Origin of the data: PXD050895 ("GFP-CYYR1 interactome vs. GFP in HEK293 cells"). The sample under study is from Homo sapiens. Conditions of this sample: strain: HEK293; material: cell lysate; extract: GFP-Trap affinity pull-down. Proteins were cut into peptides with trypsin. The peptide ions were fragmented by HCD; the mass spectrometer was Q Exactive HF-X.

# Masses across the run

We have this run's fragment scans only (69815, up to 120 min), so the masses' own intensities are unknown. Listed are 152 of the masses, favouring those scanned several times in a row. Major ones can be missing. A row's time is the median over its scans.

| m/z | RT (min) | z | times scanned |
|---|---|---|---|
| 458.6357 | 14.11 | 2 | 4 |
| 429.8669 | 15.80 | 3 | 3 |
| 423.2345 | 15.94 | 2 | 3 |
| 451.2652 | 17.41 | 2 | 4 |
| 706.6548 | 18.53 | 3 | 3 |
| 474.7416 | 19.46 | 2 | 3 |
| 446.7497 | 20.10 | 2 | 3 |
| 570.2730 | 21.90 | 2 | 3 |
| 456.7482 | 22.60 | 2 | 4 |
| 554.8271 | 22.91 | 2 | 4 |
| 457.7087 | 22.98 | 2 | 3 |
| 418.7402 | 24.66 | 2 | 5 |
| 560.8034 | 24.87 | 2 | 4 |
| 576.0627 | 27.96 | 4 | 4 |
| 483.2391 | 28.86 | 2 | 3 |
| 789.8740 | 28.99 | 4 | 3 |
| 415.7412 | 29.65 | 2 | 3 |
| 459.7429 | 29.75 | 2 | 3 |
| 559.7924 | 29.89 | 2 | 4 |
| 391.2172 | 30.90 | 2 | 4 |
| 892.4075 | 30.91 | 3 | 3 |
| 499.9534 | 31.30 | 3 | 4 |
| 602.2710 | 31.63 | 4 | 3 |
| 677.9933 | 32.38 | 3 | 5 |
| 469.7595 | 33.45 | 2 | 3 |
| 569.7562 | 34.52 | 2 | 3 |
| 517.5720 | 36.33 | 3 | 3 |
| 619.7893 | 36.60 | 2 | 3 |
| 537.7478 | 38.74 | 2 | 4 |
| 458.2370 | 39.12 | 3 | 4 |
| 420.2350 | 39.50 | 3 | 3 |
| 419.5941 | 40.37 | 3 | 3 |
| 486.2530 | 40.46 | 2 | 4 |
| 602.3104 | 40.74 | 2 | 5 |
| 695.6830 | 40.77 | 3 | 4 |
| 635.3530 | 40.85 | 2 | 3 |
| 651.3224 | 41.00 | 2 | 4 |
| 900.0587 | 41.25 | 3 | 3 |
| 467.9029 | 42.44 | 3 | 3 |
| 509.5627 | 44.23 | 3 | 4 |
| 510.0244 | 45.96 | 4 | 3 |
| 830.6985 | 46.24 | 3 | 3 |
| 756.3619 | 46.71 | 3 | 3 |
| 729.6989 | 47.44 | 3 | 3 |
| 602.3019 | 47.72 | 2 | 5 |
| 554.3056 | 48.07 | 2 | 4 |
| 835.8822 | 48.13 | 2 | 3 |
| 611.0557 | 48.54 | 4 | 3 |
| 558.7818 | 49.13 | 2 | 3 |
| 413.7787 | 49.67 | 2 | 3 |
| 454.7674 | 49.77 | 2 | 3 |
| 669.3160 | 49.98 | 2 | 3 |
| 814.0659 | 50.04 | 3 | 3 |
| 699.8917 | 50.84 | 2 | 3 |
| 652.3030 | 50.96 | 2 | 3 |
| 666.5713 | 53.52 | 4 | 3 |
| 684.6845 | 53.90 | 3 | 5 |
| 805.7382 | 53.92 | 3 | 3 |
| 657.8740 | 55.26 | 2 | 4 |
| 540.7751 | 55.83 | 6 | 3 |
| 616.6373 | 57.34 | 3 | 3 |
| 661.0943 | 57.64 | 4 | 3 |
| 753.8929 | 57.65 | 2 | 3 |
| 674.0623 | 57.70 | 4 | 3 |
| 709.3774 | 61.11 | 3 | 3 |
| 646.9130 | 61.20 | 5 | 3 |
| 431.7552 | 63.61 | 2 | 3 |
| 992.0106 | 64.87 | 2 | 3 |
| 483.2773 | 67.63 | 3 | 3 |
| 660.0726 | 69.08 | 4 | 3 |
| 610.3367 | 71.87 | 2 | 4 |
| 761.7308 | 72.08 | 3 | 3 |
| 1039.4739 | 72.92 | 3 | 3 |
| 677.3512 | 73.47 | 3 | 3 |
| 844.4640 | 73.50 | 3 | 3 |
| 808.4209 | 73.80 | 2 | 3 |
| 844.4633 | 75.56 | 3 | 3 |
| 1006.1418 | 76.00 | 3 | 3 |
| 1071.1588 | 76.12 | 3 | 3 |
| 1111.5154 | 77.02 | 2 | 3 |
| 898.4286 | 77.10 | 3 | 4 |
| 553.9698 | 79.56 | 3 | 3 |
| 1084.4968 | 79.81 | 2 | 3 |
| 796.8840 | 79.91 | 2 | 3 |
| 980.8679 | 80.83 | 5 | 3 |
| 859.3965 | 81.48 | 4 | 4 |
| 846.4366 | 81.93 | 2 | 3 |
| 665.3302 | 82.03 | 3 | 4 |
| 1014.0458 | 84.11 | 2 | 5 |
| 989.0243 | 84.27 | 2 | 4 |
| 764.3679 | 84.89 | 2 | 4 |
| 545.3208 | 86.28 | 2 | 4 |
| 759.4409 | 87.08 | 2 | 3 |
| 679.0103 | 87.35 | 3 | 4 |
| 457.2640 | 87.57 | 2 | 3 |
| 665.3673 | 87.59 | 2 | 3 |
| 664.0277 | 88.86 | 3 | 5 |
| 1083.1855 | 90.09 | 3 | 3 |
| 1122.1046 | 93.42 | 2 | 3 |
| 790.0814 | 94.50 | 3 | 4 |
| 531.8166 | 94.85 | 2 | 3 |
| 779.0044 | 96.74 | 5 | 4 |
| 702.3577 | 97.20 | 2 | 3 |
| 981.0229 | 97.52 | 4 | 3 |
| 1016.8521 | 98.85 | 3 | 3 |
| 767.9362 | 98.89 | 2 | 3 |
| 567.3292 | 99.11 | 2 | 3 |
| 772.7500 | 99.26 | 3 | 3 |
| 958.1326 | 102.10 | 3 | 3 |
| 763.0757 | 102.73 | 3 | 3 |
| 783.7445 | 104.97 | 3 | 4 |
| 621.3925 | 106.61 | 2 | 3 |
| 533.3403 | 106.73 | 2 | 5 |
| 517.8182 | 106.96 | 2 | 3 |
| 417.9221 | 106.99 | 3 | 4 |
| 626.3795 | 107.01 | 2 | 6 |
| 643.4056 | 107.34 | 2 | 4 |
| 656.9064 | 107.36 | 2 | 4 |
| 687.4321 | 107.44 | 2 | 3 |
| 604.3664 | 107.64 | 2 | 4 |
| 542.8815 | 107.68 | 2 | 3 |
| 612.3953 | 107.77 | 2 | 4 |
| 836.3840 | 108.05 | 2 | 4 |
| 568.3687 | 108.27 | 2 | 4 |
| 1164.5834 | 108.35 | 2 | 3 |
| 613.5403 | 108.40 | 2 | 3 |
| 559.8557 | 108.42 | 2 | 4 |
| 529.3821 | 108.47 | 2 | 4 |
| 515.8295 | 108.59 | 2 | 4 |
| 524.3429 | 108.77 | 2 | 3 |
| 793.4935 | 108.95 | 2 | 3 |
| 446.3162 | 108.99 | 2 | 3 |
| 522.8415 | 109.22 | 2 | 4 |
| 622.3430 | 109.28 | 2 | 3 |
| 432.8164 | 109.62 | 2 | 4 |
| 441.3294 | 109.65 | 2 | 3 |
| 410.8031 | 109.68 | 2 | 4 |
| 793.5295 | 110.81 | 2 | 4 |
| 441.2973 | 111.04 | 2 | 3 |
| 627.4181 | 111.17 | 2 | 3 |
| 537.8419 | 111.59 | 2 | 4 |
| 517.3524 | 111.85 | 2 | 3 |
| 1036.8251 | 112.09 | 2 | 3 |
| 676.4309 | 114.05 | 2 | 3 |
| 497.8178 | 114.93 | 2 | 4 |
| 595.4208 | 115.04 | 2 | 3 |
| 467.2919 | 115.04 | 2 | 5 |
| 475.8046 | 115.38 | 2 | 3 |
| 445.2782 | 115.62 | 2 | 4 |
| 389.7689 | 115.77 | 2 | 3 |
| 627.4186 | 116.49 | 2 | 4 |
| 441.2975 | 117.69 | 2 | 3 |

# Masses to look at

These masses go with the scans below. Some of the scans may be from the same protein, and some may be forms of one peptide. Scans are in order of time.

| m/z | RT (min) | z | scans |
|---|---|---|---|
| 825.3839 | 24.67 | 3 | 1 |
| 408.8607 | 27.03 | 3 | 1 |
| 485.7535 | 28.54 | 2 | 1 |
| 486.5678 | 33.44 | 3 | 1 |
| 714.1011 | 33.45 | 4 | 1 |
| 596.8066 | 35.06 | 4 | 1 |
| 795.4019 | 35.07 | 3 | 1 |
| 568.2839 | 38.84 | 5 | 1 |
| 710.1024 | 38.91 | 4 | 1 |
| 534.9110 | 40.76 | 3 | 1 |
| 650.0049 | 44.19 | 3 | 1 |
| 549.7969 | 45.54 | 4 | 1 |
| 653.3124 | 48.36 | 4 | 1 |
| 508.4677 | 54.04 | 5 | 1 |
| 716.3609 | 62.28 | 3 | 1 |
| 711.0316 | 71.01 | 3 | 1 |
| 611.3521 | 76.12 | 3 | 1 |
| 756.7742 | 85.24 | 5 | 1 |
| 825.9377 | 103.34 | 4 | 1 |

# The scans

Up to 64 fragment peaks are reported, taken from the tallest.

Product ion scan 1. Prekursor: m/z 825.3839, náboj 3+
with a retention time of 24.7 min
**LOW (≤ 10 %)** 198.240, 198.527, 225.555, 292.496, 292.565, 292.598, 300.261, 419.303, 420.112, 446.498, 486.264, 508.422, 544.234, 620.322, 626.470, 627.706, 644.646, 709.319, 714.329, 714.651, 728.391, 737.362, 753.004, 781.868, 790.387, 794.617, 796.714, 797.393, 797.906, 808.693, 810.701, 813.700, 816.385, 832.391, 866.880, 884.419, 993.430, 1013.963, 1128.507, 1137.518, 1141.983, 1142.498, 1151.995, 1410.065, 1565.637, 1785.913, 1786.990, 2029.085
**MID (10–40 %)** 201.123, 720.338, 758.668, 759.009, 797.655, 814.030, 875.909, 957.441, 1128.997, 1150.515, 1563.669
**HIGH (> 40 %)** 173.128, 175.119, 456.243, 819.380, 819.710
Matched peaks:
ion	m/z
a(2)	173.128
y(1)	175.119
b(2)	201.123
y(7)^2	456.243
y(4)-H2O	486.264
b(5)	544.234
y(10)^2	620.322
y(18)^3	720.338
y(13)-NH3^2	781.868
y(13)^2	790.387
precursor-H2O^3	819.380
precursor-NH3^3	819.710
y(14)-NH3^2	832.391
y(15)-NH3^2	875.909
y(15)^2	884.419
y(16)-NH3^2	957.441
y(17)-H2O^2	1013.963
y(19)-H2O^2	1128.507
y(19)-NH3^2	1128.997
y(19)^2	1137.518
b(20)^2	1150.515
b(14)	1563.669
Leading candidate: SLDNNYSTPNERGDHNRTLDR (probable)

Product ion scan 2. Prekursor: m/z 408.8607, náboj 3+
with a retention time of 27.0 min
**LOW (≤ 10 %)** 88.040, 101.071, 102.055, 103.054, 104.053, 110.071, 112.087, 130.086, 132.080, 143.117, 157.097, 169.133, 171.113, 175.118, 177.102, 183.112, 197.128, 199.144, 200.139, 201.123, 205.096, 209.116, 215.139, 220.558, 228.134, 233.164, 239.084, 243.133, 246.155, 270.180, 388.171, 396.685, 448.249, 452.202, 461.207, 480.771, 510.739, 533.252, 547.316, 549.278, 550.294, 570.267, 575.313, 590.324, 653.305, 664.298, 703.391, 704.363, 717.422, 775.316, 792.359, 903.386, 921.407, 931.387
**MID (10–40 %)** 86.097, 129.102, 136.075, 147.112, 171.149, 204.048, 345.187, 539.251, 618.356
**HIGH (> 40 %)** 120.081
Matched peaks:
ion	m/z
imm. D	88.040
imm. Q	101.071
imm. E	102.055
imm. M	104.053
imm. R-NH3	112.087
imm. F	120.081
y(1)-H2O	129.102
y(1)-NH3	130.086
y(1)	147.112
a(2)	177.102
b(2)	205.096
y(6)-NH3^2	388.171
y(6)^2	396.685
y(7)-H2O^2	452.202
y(7)^2	461.207
y(8)^2	510.739
y(9)^2	539.251
y(4)	549.278
y(5)	664.298
y(6)	792.359
y(7)-H2O	903.386
y(7)	921.407
Leading candidate: FGVEQDRMDK (confident)

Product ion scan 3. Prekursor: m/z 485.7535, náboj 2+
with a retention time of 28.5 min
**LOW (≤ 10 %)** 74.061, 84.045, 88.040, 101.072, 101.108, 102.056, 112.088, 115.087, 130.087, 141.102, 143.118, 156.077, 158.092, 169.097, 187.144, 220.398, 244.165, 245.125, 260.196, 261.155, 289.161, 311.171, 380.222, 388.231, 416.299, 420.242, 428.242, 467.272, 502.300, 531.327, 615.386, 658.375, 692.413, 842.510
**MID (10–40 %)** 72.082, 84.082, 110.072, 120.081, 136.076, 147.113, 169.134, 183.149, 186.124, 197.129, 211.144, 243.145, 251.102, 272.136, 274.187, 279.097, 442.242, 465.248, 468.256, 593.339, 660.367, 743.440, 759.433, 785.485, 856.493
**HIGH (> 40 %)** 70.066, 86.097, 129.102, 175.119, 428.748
Matched peaks:
ion	m/z
imm. V	72.082
imm. K-NH3	84.082
a(1)	88.040
imm. K	101.108
imm. F	120.081
y(1)-H2O	129.102
y(1)-NH3	130.087
imm. Y	136.076
y(1)	147.113
y(2)-H2O	186.124
y(3)-H2O	243.145
b(4)-NH3^2	245.125
a(2)	251.102
y(3)	261.155
b(2)	279.097
y(8)^2	428.242
y(5)	465.248
y(6)	593.339
y(7)	692.413
Leading candidate: DYVKGFGGK (confident)

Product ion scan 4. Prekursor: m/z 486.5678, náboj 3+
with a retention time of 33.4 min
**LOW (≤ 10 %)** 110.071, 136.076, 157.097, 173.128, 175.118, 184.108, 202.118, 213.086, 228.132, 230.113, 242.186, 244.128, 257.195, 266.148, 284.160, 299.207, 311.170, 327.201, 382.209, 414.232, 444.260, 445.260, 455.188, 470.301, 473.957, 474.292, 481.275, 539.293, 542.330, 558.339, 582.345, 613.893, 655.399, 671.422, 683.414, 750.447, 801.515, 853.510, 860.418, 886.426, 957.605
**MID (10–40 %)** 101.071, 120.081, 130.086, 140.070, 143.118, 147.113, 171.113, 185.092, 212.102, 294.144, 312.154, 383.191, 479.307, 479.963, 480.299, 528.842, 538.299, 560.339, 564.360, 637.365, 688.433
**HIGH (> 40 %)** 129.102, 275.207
Matched peaks:
ion	m/z
a(1)	101.071
imm. F	120.081
y(1)-H2O	129.102
y(1)-NH3	130.086
imm. Y	136.076
y(1)	147.113
y(4)^2	284.160
b(5)-H2O	455.188
y(7)	886.426
Leading candidate: QDSAAVGFDYKEK (probable)

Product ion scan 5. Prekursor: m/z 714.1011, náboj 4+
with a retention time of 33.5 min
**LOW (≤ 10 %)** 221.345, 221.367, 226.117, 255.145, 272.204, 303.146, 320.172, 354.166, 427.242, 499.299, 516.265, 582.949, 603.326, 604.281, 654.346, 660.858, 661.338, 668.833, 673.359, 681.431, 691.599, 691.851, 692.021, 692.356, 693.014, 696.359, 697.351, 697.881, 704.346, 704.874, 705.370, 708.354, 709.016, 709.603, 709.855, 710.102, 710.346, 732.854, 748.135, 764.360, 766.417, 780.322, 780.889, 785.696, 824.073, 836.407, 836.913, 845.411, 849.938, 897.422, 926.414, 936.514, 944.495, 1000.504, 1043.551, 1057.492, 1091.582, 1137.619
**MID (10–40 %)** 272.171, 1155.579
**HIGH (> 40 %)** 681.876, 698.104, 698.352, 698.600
Matched peaks:
ion	m/z
b(2)-NH3	303.146
b(2)	320.172
y(4)	499.299
b(15)^3	604.281
y(18)^3	692.021
y(18)^3+i	692.356
precursor-CH4SO^4	698.104
precursor-CH4SO^4+i	698.352
precursor-CH4SO^4+2i	698.600
precursor-H2O^4	709.603
precursor-H2O^4+i	709.855
precursor-H2O^4+2i	710.102
precursor-H2O^4+3i	710.346
b(20)^3	785.696
y(22)^3	845.411
y(8)	944.495
y(17)-NH3^2	1000.504
Leading candidate: YRPSM[Oxidation]EGYRAPSRQDVYGPQPQVR (possible)
Looks chimeric with: VNGRPLEM[Oxidation]IEPR, charge 2, m/z 713.88; its peaks: y(2) 272.171, b(4) 427.242, y(5) 661.338, b(7) 766.417, b(10) 1155.579

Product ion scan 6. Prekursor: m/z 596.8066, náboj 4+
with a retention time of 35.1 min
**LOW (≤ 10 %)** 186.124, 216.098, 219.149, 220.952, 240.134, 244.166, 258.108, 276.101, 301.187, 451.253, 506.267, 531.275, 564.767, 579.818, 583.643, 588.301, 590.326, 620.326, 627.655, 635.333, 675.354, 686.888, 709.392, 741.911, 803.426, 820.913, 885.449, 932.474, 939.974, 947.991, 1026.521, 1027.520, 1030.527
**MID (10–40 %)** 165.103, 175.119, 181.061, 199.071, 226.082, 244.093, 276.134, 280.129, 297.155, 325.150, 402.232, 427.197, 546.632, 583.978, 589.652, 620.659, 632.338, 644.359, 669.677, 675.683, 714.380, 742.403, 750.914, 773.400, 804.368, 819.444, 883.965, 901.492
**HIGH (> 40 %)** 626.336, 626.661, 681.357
Matched peaks:
ion	m/z
a(2)	216.098
b(2)-H2O	226.082
b(2)	244.093
y(2)	244.166
internal QE	258.108
internal FQ	276.134
y(3)	301.187
b(3)-H2O	325.150
y(4)	402.232
y(8)^2	451.253
y(5)	531.275
y(14)^3	546.632
y(10)^2	579.818
y(15)^3	589.652
y(16)^3	632.338
y(6)	644.359
y(17)^3	681.357
y(12)^2	686.888
y(18)^3	714.380
y(13)-H2O^2	741.911
y(13)-NH3^2	742.403
y(13)^2	750.914
y(7)	773.400
y(14)^2	819.444
y(15)^2	883.965
y(8)	901.492
y(16)^2	947.991
y(9)	1030.527
Leading candidate: ENVFQEHQTLKEKELETGPK (confident)

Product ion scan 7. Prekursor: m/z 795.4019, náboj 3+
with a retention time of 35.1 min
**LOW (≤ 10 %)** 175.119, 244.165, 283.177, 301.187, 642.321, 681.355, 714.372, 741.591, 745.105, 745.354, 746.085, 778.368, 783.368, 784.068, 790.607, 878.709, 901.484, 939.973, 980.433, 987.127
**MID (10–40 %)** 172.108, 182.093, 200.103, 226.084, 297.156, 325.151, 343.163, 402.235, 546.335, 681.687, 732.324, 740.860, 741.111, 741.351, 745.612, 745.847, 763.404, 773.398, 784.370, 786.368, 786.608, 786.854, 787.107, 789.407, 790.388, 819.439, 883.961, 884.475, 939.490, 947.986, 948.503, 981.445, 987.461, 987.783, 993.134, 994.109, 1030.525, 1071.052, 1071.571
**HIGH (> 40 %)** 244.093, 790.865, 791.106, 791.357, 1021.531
Same neutral mass as scan 6, in a different charge state and at about the same time. The peaks in common include that scan's y(7), y(8), y(9), y(14)^2, y(15)^2, y(16)^2, y(17)^3 and y(18)^3.
Matched peaks:
ion	m/z
b(2)-H2O	226.084
b(2)	244.093
y(2)	244.165
y(3)-H2O	283.177
y(3)	301.187
b(3)-H2O	325.151
b(3)	343.163
y(4)	402.235
y(17)^3	681.355
y(17)^3+i	681.687
y(18)^3	714.372
y(7)	773.398
precursor-H2O^3	789.407
y(14)^2	819.439
y(15)^2	883.961
y(8)-NH3	884.475
y(8)	901.484
y(16)-NH3^2	939.490
y(16)^2	947.986
y(17)^2	1021.531
y(9)	1030.525
y(18)^2	1071.052
Leading candidate: ENVFQEHQTLKEKELETGPK (probable)

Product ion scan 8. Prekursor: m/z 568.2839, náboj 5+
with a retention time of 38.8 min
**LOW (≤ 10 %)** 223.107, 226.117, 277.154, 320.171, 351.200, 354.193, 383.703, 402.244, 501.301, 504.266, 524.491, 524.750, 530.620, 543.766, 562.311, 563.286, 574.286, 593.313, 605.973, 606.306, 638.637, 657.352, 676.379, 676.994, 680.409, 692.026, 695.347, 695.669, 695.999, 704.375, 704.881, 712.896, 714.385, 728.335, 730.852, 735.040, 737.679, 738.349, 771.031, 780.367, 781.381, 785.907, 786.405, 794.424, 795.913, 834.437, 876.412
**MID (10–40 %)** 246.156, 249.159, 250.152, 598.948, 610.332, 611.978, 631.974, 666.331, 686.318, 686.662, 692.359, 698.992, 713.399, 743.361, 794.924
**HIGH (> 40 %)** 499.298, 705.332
Matched peaks:
ion	m/z
internal PQ	226.117
y(4)^2	250.152
b(2)	320.171
y(6)-NH3^2	354.193
y(3)	402.244
y(4)	499.298
b(4)	504.266
b(15)^3	598.948
y(5)-NH3	610.332
b(16)^3	631.974
b(17)^3	686.318
y(18)^3	692.026
y(18)^3+i	692.359
b(18)^3	705.332
y(19)^3	735.040
b(19)^3	737.679
b(20)^3	780.367
Leading candidate: YRPSMEGYRAPSRQDVYGPQPQVR (probable)

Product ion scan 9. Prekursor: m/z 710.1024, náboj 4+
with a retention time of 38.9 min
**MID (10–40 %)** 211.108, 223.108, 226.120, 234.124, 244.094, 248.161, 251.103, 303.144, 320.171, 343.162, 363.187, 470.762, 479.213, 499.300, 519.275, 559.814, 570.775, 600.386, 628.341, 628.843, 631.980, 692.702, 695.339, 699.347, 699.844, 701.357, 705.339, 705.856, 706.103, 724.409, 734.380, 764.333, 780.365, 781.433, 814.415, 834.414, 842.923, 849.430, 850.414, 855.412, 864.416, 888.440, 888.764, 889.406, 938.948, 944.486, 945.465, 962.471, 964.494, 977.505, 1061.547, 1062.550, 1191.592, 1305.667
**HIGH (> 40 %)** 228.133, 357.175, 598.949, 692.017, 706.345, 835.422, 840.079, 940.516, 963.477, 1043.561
Same neutral mass as scan 8, in a different charge state and at about the same time. The peaks in common include scan 8's b(2), b(15)^3, b(16)^3, b(18)^3, b(20)^3, y(4) and y(18)^3.
Matched peaks:
ion	m/z
internal PQ	226.120
internal QV	228.133
internal QD	244.094
b(2)-NH3	303.144
b(2)	320.171
internal QDV	343.162
y(4)	499.300
b(9)^2	570.775
b(15)^3	598.949
b(16)^3	631.980
y(18)^3	692.017
b(18)^3	705.339
precursor-NH3^4	705.856
precursor-NH3^4+i	706.103
y(6)	724.409
b(6)	764.333
b(20)^3	780.365
y(7)	781.433
y(22)^3	840.079
y(15)^2	849.430
b(22)^3	855.412
b(23)^3	888.440
b(15)-NH3^2	889.406
b(16)-NH3^2	938.948
y(8)	944.486
y(9)	1043.561
Leading candidate: YRPSMEGYRAPSRQDVYGPQPQVR (probable)

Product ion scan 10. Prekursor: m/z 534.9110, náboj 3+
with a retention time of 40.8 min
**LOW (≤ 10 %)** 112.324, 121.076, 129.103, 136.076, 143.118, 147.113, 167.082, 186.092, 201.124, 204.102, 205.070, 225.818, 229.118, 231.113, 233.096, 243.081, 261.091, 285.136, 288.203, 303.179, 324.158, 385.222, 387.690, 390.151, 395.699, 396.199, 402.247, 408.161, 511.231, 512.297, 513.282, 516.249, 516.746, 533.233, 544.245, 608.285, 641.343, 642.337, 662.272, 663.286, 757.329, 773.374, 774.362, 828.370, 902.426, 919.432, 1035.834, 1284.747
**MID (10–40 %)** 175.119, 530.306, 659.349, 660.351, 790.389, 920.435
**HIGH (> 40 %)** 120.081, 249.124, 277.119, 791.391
Matched peaks:
ion	m/z
imm. F	120.081
imm. Y	136.076
y(1)	175.119
b(2)	285.136
y(2)	303.179
internal PEP	324.158
b(4)	511.231
y(4)	533.233
internal PEPYG	544.245
b(5)	608.285
y(5)	662.272
b(7)	828.370
Leading candidate: FHPEPYGLEDDQR (confident)
Looks chimeric with: FEMEQNLR, charge 2, m/z 533.75; its peaks: b(2) 277.119, y(2) 288.203, y(3) 402.247, b(3) 408.161, y(4) 530.306, y(5) 659.349, y(6) 790.389, y(7) 919.432

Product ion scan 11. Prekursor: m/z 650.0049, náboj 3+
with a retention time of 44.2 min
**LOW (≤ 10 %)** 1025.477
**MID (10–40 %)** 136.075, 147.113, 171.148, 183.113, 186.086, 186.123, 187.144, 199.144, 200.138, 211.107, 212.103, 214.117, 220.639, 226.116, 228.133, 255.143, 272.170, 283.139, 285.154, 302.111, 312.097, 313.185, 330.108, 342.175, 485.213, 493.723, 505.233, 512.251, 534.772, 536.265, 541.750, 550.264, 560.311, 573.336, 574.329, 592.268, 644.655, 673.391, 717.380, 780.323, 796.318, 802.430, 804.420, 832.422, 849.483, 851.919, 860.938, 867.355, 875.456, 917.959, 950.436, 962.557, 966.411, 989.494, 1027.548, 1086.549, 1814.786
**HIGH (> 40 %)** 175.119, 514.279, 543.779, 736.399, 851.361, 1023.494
Matched peaks:
ion	m/z
imm. Y	136.075
y(1)	175.119
a(2)	200.138
b(2)-NH3	211.107
b(2)	228.133
y(2)-NH3	255.143
y(2)	272.170
internal GPQ	283.139
b(3)	285.154
b(9)-NH3^2	485.213
b(9)^2	493.723
b(10)-NH3^2	541.750
b(10)^2	550.264
y(5)	573.336
y(6)	736.399
y(14)^2	832.422
y(7)	849.483
y(15)^2	860.938
y(16)^2	917.959
y(8)	962.557
Leading candidate: LNGPQDHSHLLYSTIPR (confident)
Looks chimeric with: TLPNASTVDNIR, charge 2, m/z 650.85; its peaks: y(6) 717.380, y(7) 804.420, y(8) 875.456, y(9) 989.494, y(10) 1086.549

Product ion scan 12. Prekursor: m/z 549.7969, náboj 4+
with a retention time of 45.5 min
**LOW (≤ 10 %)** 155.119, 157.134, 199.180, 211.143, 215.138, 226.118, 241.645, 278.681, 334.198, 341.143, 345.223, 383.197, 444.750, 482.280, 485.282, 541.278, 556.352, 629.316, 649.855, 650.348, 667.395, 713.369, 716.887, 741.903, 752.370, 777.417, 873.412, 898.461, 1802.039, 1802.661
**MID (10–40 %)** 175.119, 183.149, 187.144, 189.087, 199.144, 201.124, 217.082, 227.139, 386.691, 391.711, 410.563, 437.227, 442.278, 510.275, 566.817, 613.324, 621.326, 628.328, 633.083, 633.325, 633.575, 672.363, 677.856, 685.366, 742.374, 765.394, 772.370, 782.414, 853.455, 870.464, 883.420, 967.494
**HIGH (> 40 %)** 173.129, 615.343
Matched peaks:
ion	m/z
y(1)	175.119
b(6)^2	334.198
internal PQD	341.143
b(7)-NH3^2	383.197
b(7)^2	391.711
y(11)^3	410.563
b(4)	442.278
y(8)^2	444.750
y(9)^2	510.275
y(10)^2	566.817
y(11)^2	615.343
y(12)^2	672.363
y(14)^2	765.394
b(7)	782.414
b(8)	853.455
b(9)	967.494
Leading candidate: VRVSPQDANPLMANGTLTRR (probable)
Looks chimeric with: TVQQHQMVNQALKEEIKEMHGLR, charge 5, m/z 550.29; its peaks: b(2) 201.124, y(3) 345.223, y(4) 482.280, y(5) 613.324, y(7) 870.464

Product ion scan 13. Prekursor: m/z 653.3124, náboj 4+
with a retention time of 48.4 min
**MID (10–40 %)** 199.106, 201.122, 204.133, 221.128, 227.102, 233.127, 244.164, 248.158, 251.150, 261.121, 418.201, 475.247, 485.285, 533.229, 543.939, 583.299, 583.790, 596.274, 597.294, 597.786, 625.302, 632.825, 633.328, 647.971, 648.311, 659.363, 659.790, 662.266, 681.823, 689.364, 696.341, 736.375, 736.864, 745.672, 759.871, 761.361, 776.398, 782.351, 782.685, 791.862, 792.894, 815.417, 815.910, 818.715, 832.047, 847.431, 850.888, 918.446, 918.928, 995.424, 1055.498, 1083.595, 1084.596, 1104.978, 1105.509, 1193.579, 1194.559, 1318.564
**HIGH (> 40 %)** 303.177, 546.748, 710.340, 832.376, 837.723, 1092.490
Compared with scan 10, the neutral mass is about 1007.51 Da heavier. Shared peaks include scan 10's y(2), y(4) and y(5).
Matched peaks:
ion	m/z
y(2)	303.177
y(3)	418.201
y(4)	533.229
y(9)^2	546.748
y(11)^2	659.790
y(5)	662.266
b(14)^2	759.871
y(21)^3	818.715
y(7)	832.376
y(22)^3	837.723
b(17)^2	918.446
y(9)	1092.490
Leading candidate: VGGSSVDLHRFHPEPYGLEDDQR (confident)

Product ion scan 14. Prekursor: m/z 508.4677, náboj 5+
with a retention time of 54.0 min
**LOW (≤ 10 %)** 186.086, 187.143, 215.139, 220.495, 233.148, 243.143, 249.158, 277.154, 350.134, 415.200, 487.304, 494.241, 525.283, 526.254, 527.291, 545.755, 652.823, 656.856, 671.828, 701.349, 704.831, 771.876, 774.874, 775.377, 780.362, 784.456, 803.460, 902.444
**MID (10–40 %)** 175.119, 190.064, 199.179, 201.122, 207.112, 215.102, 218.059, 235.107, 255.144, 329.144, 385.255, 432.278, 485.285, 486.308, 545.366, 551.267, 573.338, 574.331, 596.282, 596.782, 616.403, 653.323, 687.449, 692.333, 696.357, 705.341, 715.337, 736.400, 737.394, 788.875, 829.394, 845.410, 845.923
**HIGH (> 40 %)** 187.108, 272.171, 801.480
Relative to scan 11, the neutral mass is about 590.31 Da heavier. Shared peaks include that scan's y(1), y(2), y(5) and y(6). Shifted by that mass, divided by the ion's charge: that scan's b(9)^2 to 788.875 (b(14)^2 here).
Matched peaks:
ion	m/z
y(1)	175.119
a(2)	207.112
b(2)	235.107
y(2)-NH3	255.144
y(2)	272.171
b(3)	350.134
y(3)	385.255
y(4)	486.308
b(14)^3	526.254
y(5)	573.338
y(6)	736.400
b(14)-NH3^2	780.362
b(14)^2	788.875
Leading candidate: FSDLKLNGPQDHSHLLYSTIPR (probable)

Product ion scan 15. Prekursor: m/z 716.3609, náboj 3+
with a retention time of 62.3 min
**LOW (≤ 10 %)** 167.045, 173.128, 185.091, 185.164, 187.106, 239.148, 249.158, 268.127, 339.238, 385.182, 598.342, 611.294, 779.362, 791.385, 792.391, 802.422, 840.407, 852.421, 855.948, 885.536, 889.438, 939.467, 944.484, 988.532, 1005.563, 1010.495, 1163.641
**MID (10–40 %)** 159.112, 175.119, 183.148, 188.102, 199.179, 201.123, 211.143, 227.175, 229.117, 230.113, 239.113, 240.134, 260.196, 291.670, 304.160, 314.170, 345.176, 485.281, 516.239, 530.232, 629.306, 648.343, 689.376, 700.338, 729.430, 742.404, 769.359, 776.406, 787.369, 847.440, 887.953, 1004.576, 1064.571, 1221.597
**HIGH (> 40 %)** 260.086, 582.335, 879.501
Matched peaks:
ion	m/z
b(3)	260.086
y(2)	260.196
y(6)	729.430
y(16)-CH4SO^2	855.948
y(16)^2	887.953
Leading candidate: SGDLGDM[Oxidation]EPLKGTTPLMQKI (probable)
Looks chimeric with: HTFSGVASVESSSGEAFHVGKTPIVGQPSIPGGPVR, charge 5, m/z 715.97; its peaks: y(1) 175.119, b(2) 239.113, y(5) 485.281, b(5) 530.232, y(6) 582.335, b(7) 700.338, b(8) 787.369, y(9) 879.501, y(12) 1163.641

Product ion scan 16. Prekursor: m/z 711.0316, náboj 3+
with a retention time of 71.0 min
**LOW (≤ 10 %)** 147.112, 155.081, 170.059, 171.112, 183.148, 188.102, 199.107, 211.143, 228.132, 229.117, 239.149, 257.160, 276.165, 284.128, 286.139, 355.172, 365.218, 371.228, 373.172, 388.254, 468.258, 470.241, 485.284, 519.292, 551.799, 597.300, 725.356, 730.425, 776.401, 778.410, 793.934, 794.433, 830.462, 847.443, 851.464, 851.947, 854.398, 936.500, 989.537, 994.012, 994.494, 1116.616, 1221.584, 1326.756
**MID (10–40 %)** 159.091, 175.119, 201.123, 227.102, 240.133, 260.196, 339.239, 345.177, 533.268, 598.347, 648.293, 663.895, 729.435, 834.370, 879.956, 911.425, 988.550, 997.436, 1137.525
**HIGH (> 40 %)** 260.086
Relative to scan 15, this peptide measures about 15.99 Da lighter. Recurring here: scan 15's b(3), y(2) and y(6). Shifted by that mass, divided by the ion's charge: that scan's y(16)^2 to 879.956.
Matched peaks:
ion	m/z
b(3)	260.086
y(2)	260.196
internal GDL	286.139
internal PLK	339.239
a(4)	345.177
y(6)^2	365.218
y(3)-NH3	371.228
b(4)	373.172
y(3)	388.254
internal PLMQ	470.241
y(4)	519.292
y(12)^2	663.895
y(6)	729.435
y(14)^2	793.934
y(14)^2+i	794.433
y(16)^2	879.956
y(17)^2	936.500
y(9)	988.550
y(18)^2	994.012
b(10)-H2O	997.436
Leading candidate: SGDLGDMEPLKGTTPLMQKI (confident)
Looks chimeric with: APWIEQEGPEYWDQETR, charge 3, m/z 711.99; its peaks: y(1) 175.119, y(2) 276.165, b(4) 468.258, y(4) 533.268, b(5) 597.300, y(5) 648.293, b(6) 725.356, y(6) 834.370, b(7) 854.398, b(8) 911.425, b(10) 1137.525

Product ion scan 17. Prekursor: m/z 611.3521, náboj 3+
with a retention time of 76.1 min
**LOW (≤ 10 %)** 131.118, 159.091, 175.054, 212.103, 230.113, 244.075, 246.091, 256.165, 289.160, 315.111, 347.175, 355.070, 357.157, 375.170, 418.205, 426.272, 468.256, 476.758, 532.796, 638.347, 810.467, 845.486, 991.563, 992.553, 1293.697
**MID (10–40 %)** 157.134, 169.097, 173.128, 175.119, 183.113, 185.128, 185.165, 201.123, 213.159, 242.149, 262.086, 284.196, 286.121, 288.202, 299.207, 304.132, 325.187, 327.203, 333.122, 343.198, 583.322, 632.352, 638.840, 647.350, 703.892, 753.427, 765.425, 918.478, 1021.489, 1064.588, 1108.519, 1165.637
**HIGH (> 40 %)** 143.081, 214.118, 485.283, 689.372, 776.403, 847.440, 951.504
Matched peaks:
ion	m/z
b(2)	143.081
imm. W	159.091
y(1)	175.119
b(3)	214.118
internal AAL	256.165
internal ALV	284.196
y(2)	288.202
a(4)	299.207
internal LQT-H2O	325.187
b(4)	327.203
internal LQT	343.198
b(5)	426.272
y(8)^2	532.796
y(9)^2	583.322
y(10)-H2O^2	638.347
y(10)-NH3^2	638.840
y(10)^2	647.350
y(11)^2	703.892
y(12)^2	753.427
y(6)	765.425
y(14)^2	845.486
y(7)	951.504
y(8)	1064.588
y(9)	1165.637
y(10)	1293.697
Leading candidate: AAALVLQTIWGYKELR (confident)

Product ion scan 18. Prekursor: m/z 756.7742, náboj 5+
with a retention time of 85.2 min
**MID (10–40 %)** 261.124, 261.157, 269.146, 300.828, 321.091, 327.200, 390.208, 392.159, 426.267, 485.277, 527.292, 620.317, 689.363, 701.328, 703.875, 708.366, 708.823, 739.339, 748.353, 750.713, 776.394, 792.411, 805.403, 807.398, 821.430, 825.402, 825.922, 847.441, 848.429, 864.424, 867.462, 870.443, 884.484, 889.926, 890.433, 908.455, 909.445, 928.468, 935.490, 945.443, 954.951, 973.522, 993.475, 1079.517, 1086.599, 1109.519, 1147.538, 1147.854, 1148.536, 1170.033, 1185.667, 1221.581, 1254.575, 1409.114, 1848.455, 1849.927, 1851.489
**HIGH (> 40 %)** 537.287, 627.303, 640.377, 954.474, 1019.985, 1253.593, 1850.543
Matched peaks:
ion	m/z
y(4)^2	269.146
y(4)	537.287
b(6)-H2O	640.377
y(12)^2	703.875
y(6)	739.339
b(8)-H2O	870.443
y(15)^2	889.926
y(15)^2+i	890.433
y(8)	909.445
b(17)-NH3^2	928.468
y(16)-H2O^2	945.443
y(16)^2	954.474
y(17)^2	1019.985
y(29)^3	1109.519
y(30)^3	1147.538
y(20)^2	1170.033
Leading candidate: LLLNGFDDVHFLGSNVMEEQDLRDIGISDPQHR (probable)

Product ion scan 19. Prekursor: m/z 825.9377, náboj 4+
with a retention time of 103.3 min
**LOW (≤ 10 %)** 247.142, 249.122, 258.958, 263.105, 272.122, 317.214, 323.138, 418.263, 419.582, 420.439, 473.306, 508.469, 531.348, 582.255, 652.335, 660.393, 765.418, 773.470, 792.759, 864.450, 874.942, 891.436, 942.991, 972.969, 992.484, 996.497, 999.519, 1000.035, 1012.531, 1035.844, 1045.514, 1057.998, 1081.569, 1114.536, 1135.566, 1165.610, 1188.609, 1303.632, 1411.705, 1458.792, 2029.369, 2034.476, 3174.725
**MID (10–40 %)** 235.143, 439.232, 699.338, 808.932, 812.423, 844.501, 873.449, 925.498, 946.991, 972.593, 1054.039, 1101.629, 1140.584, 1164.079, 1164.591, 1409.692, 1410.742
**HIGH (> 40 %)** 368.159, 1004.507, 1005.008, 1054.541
Matched peaks:
ion	m/z
y(4)	473.306
b(11)^2	652.335
b(6)	699.338
y(20)^3	792.759
b(7)	812.423
b(15)-H2O^2	873.449
b(8)	925.498
y(16)^2	942.991
y(17)^2	999.519
b(9)	1012.531
b(10)	1140.584
y(20)^2	1188.609
b(11)	1303.632
y(12)	1409.692
Leading candidate: GRDLEQILSQYITFVKPAFEEFCLPTKK (probable)
Looks chimeric with: FGYVDFESAEDLEKALELTGLK, charge 3, m/z 825.41; its peaks: y(3) 317.214, b(3) 368.159, y(4) 418.263, y(5) 531.348, y(7) 773.470, y(8) 844.501, y(13) 1458.792

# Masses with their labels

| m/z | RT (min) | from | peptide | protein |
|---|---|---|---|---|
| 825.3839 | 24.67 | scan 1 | SLDNNYSTPNERGDHNRTLDR | CTNND1 |
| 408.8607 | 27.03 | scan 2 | FGVEQDRMDK | CTTN |
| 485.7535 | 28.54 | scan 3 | DYVKGFGGK | CTTN |
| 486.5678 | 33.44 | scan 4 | QDSAAVGFDYKEK | CTTN |
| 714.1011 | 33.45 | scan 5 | YRPSM[Oxidation]EGYRAPSRQDVYGPQPQVR (uncertain) | CTNND1, if the peptide is right |
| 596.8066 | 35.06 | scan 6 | ENVFQEHQTLKEKELETGPK | CTTN |
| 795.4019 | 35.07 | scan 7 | ENVFQEHQTLKEKELETGPK | CTTN |
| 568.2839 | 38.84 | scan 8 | YRPSMEGYRAPSRQDVYGPQPQVR | CTNND1 |
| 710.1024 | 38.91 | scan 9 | YRPSMEGYRAPSRQDVYGPQPQVR | CTNND1 |
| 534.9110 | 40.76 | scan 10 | FHPEPYGLEDDQR | CTNND1 |
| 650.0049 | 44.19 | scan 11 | LNGPQDHSHLLYSTIPR | CTNND1 |
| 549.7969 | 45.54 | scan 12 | VRVSPQDANPLMANGTLTRR | CTNND1 |
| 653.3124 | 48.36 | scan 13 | VGGSSVDLHRFHPEPYGLEDDQR | CTNND1 |
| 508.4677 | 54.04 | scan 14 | FSDLKLNGPQDHSHLLYSTIPR | CTNND1 |
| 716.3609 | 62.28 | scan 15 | SGDLGDM[Oxidation]EPLKGTTPLMQKI | a variant or close relative of CTNND1 |
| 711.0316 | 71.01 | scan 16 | SGDLGDMEPLKGTTPLMQKI | a variant or close relative of CTNND1 |
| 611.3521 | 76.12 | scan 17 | AAALVLQTIWGYKELR | CTNND1 |
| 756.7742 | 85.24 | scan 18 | LLLNGFDDVHFLGSNVMEEQDLRDIGISDPQHR | ANKS1A |
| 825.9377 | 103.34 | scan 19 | GRDLEQILSQYITFVKPAFEEFCLPTKK | UCK2 |

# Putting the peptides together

- Scans 1, 8, 9, 10, 11, 12, 13, 14, 15, 16 and 17: 9 peptides of Catenin delta-1 (CTNND1, O60716) or of its close relatives. Scan 5 may belong here too.
- Scans 2, 3, 4, 6 and 7: 4 peptides of Src substrate cortactin (CTTN, Q14247). These scans cover residues 60-79, 88-97, 227-235 and 280-292 of its 550 residues.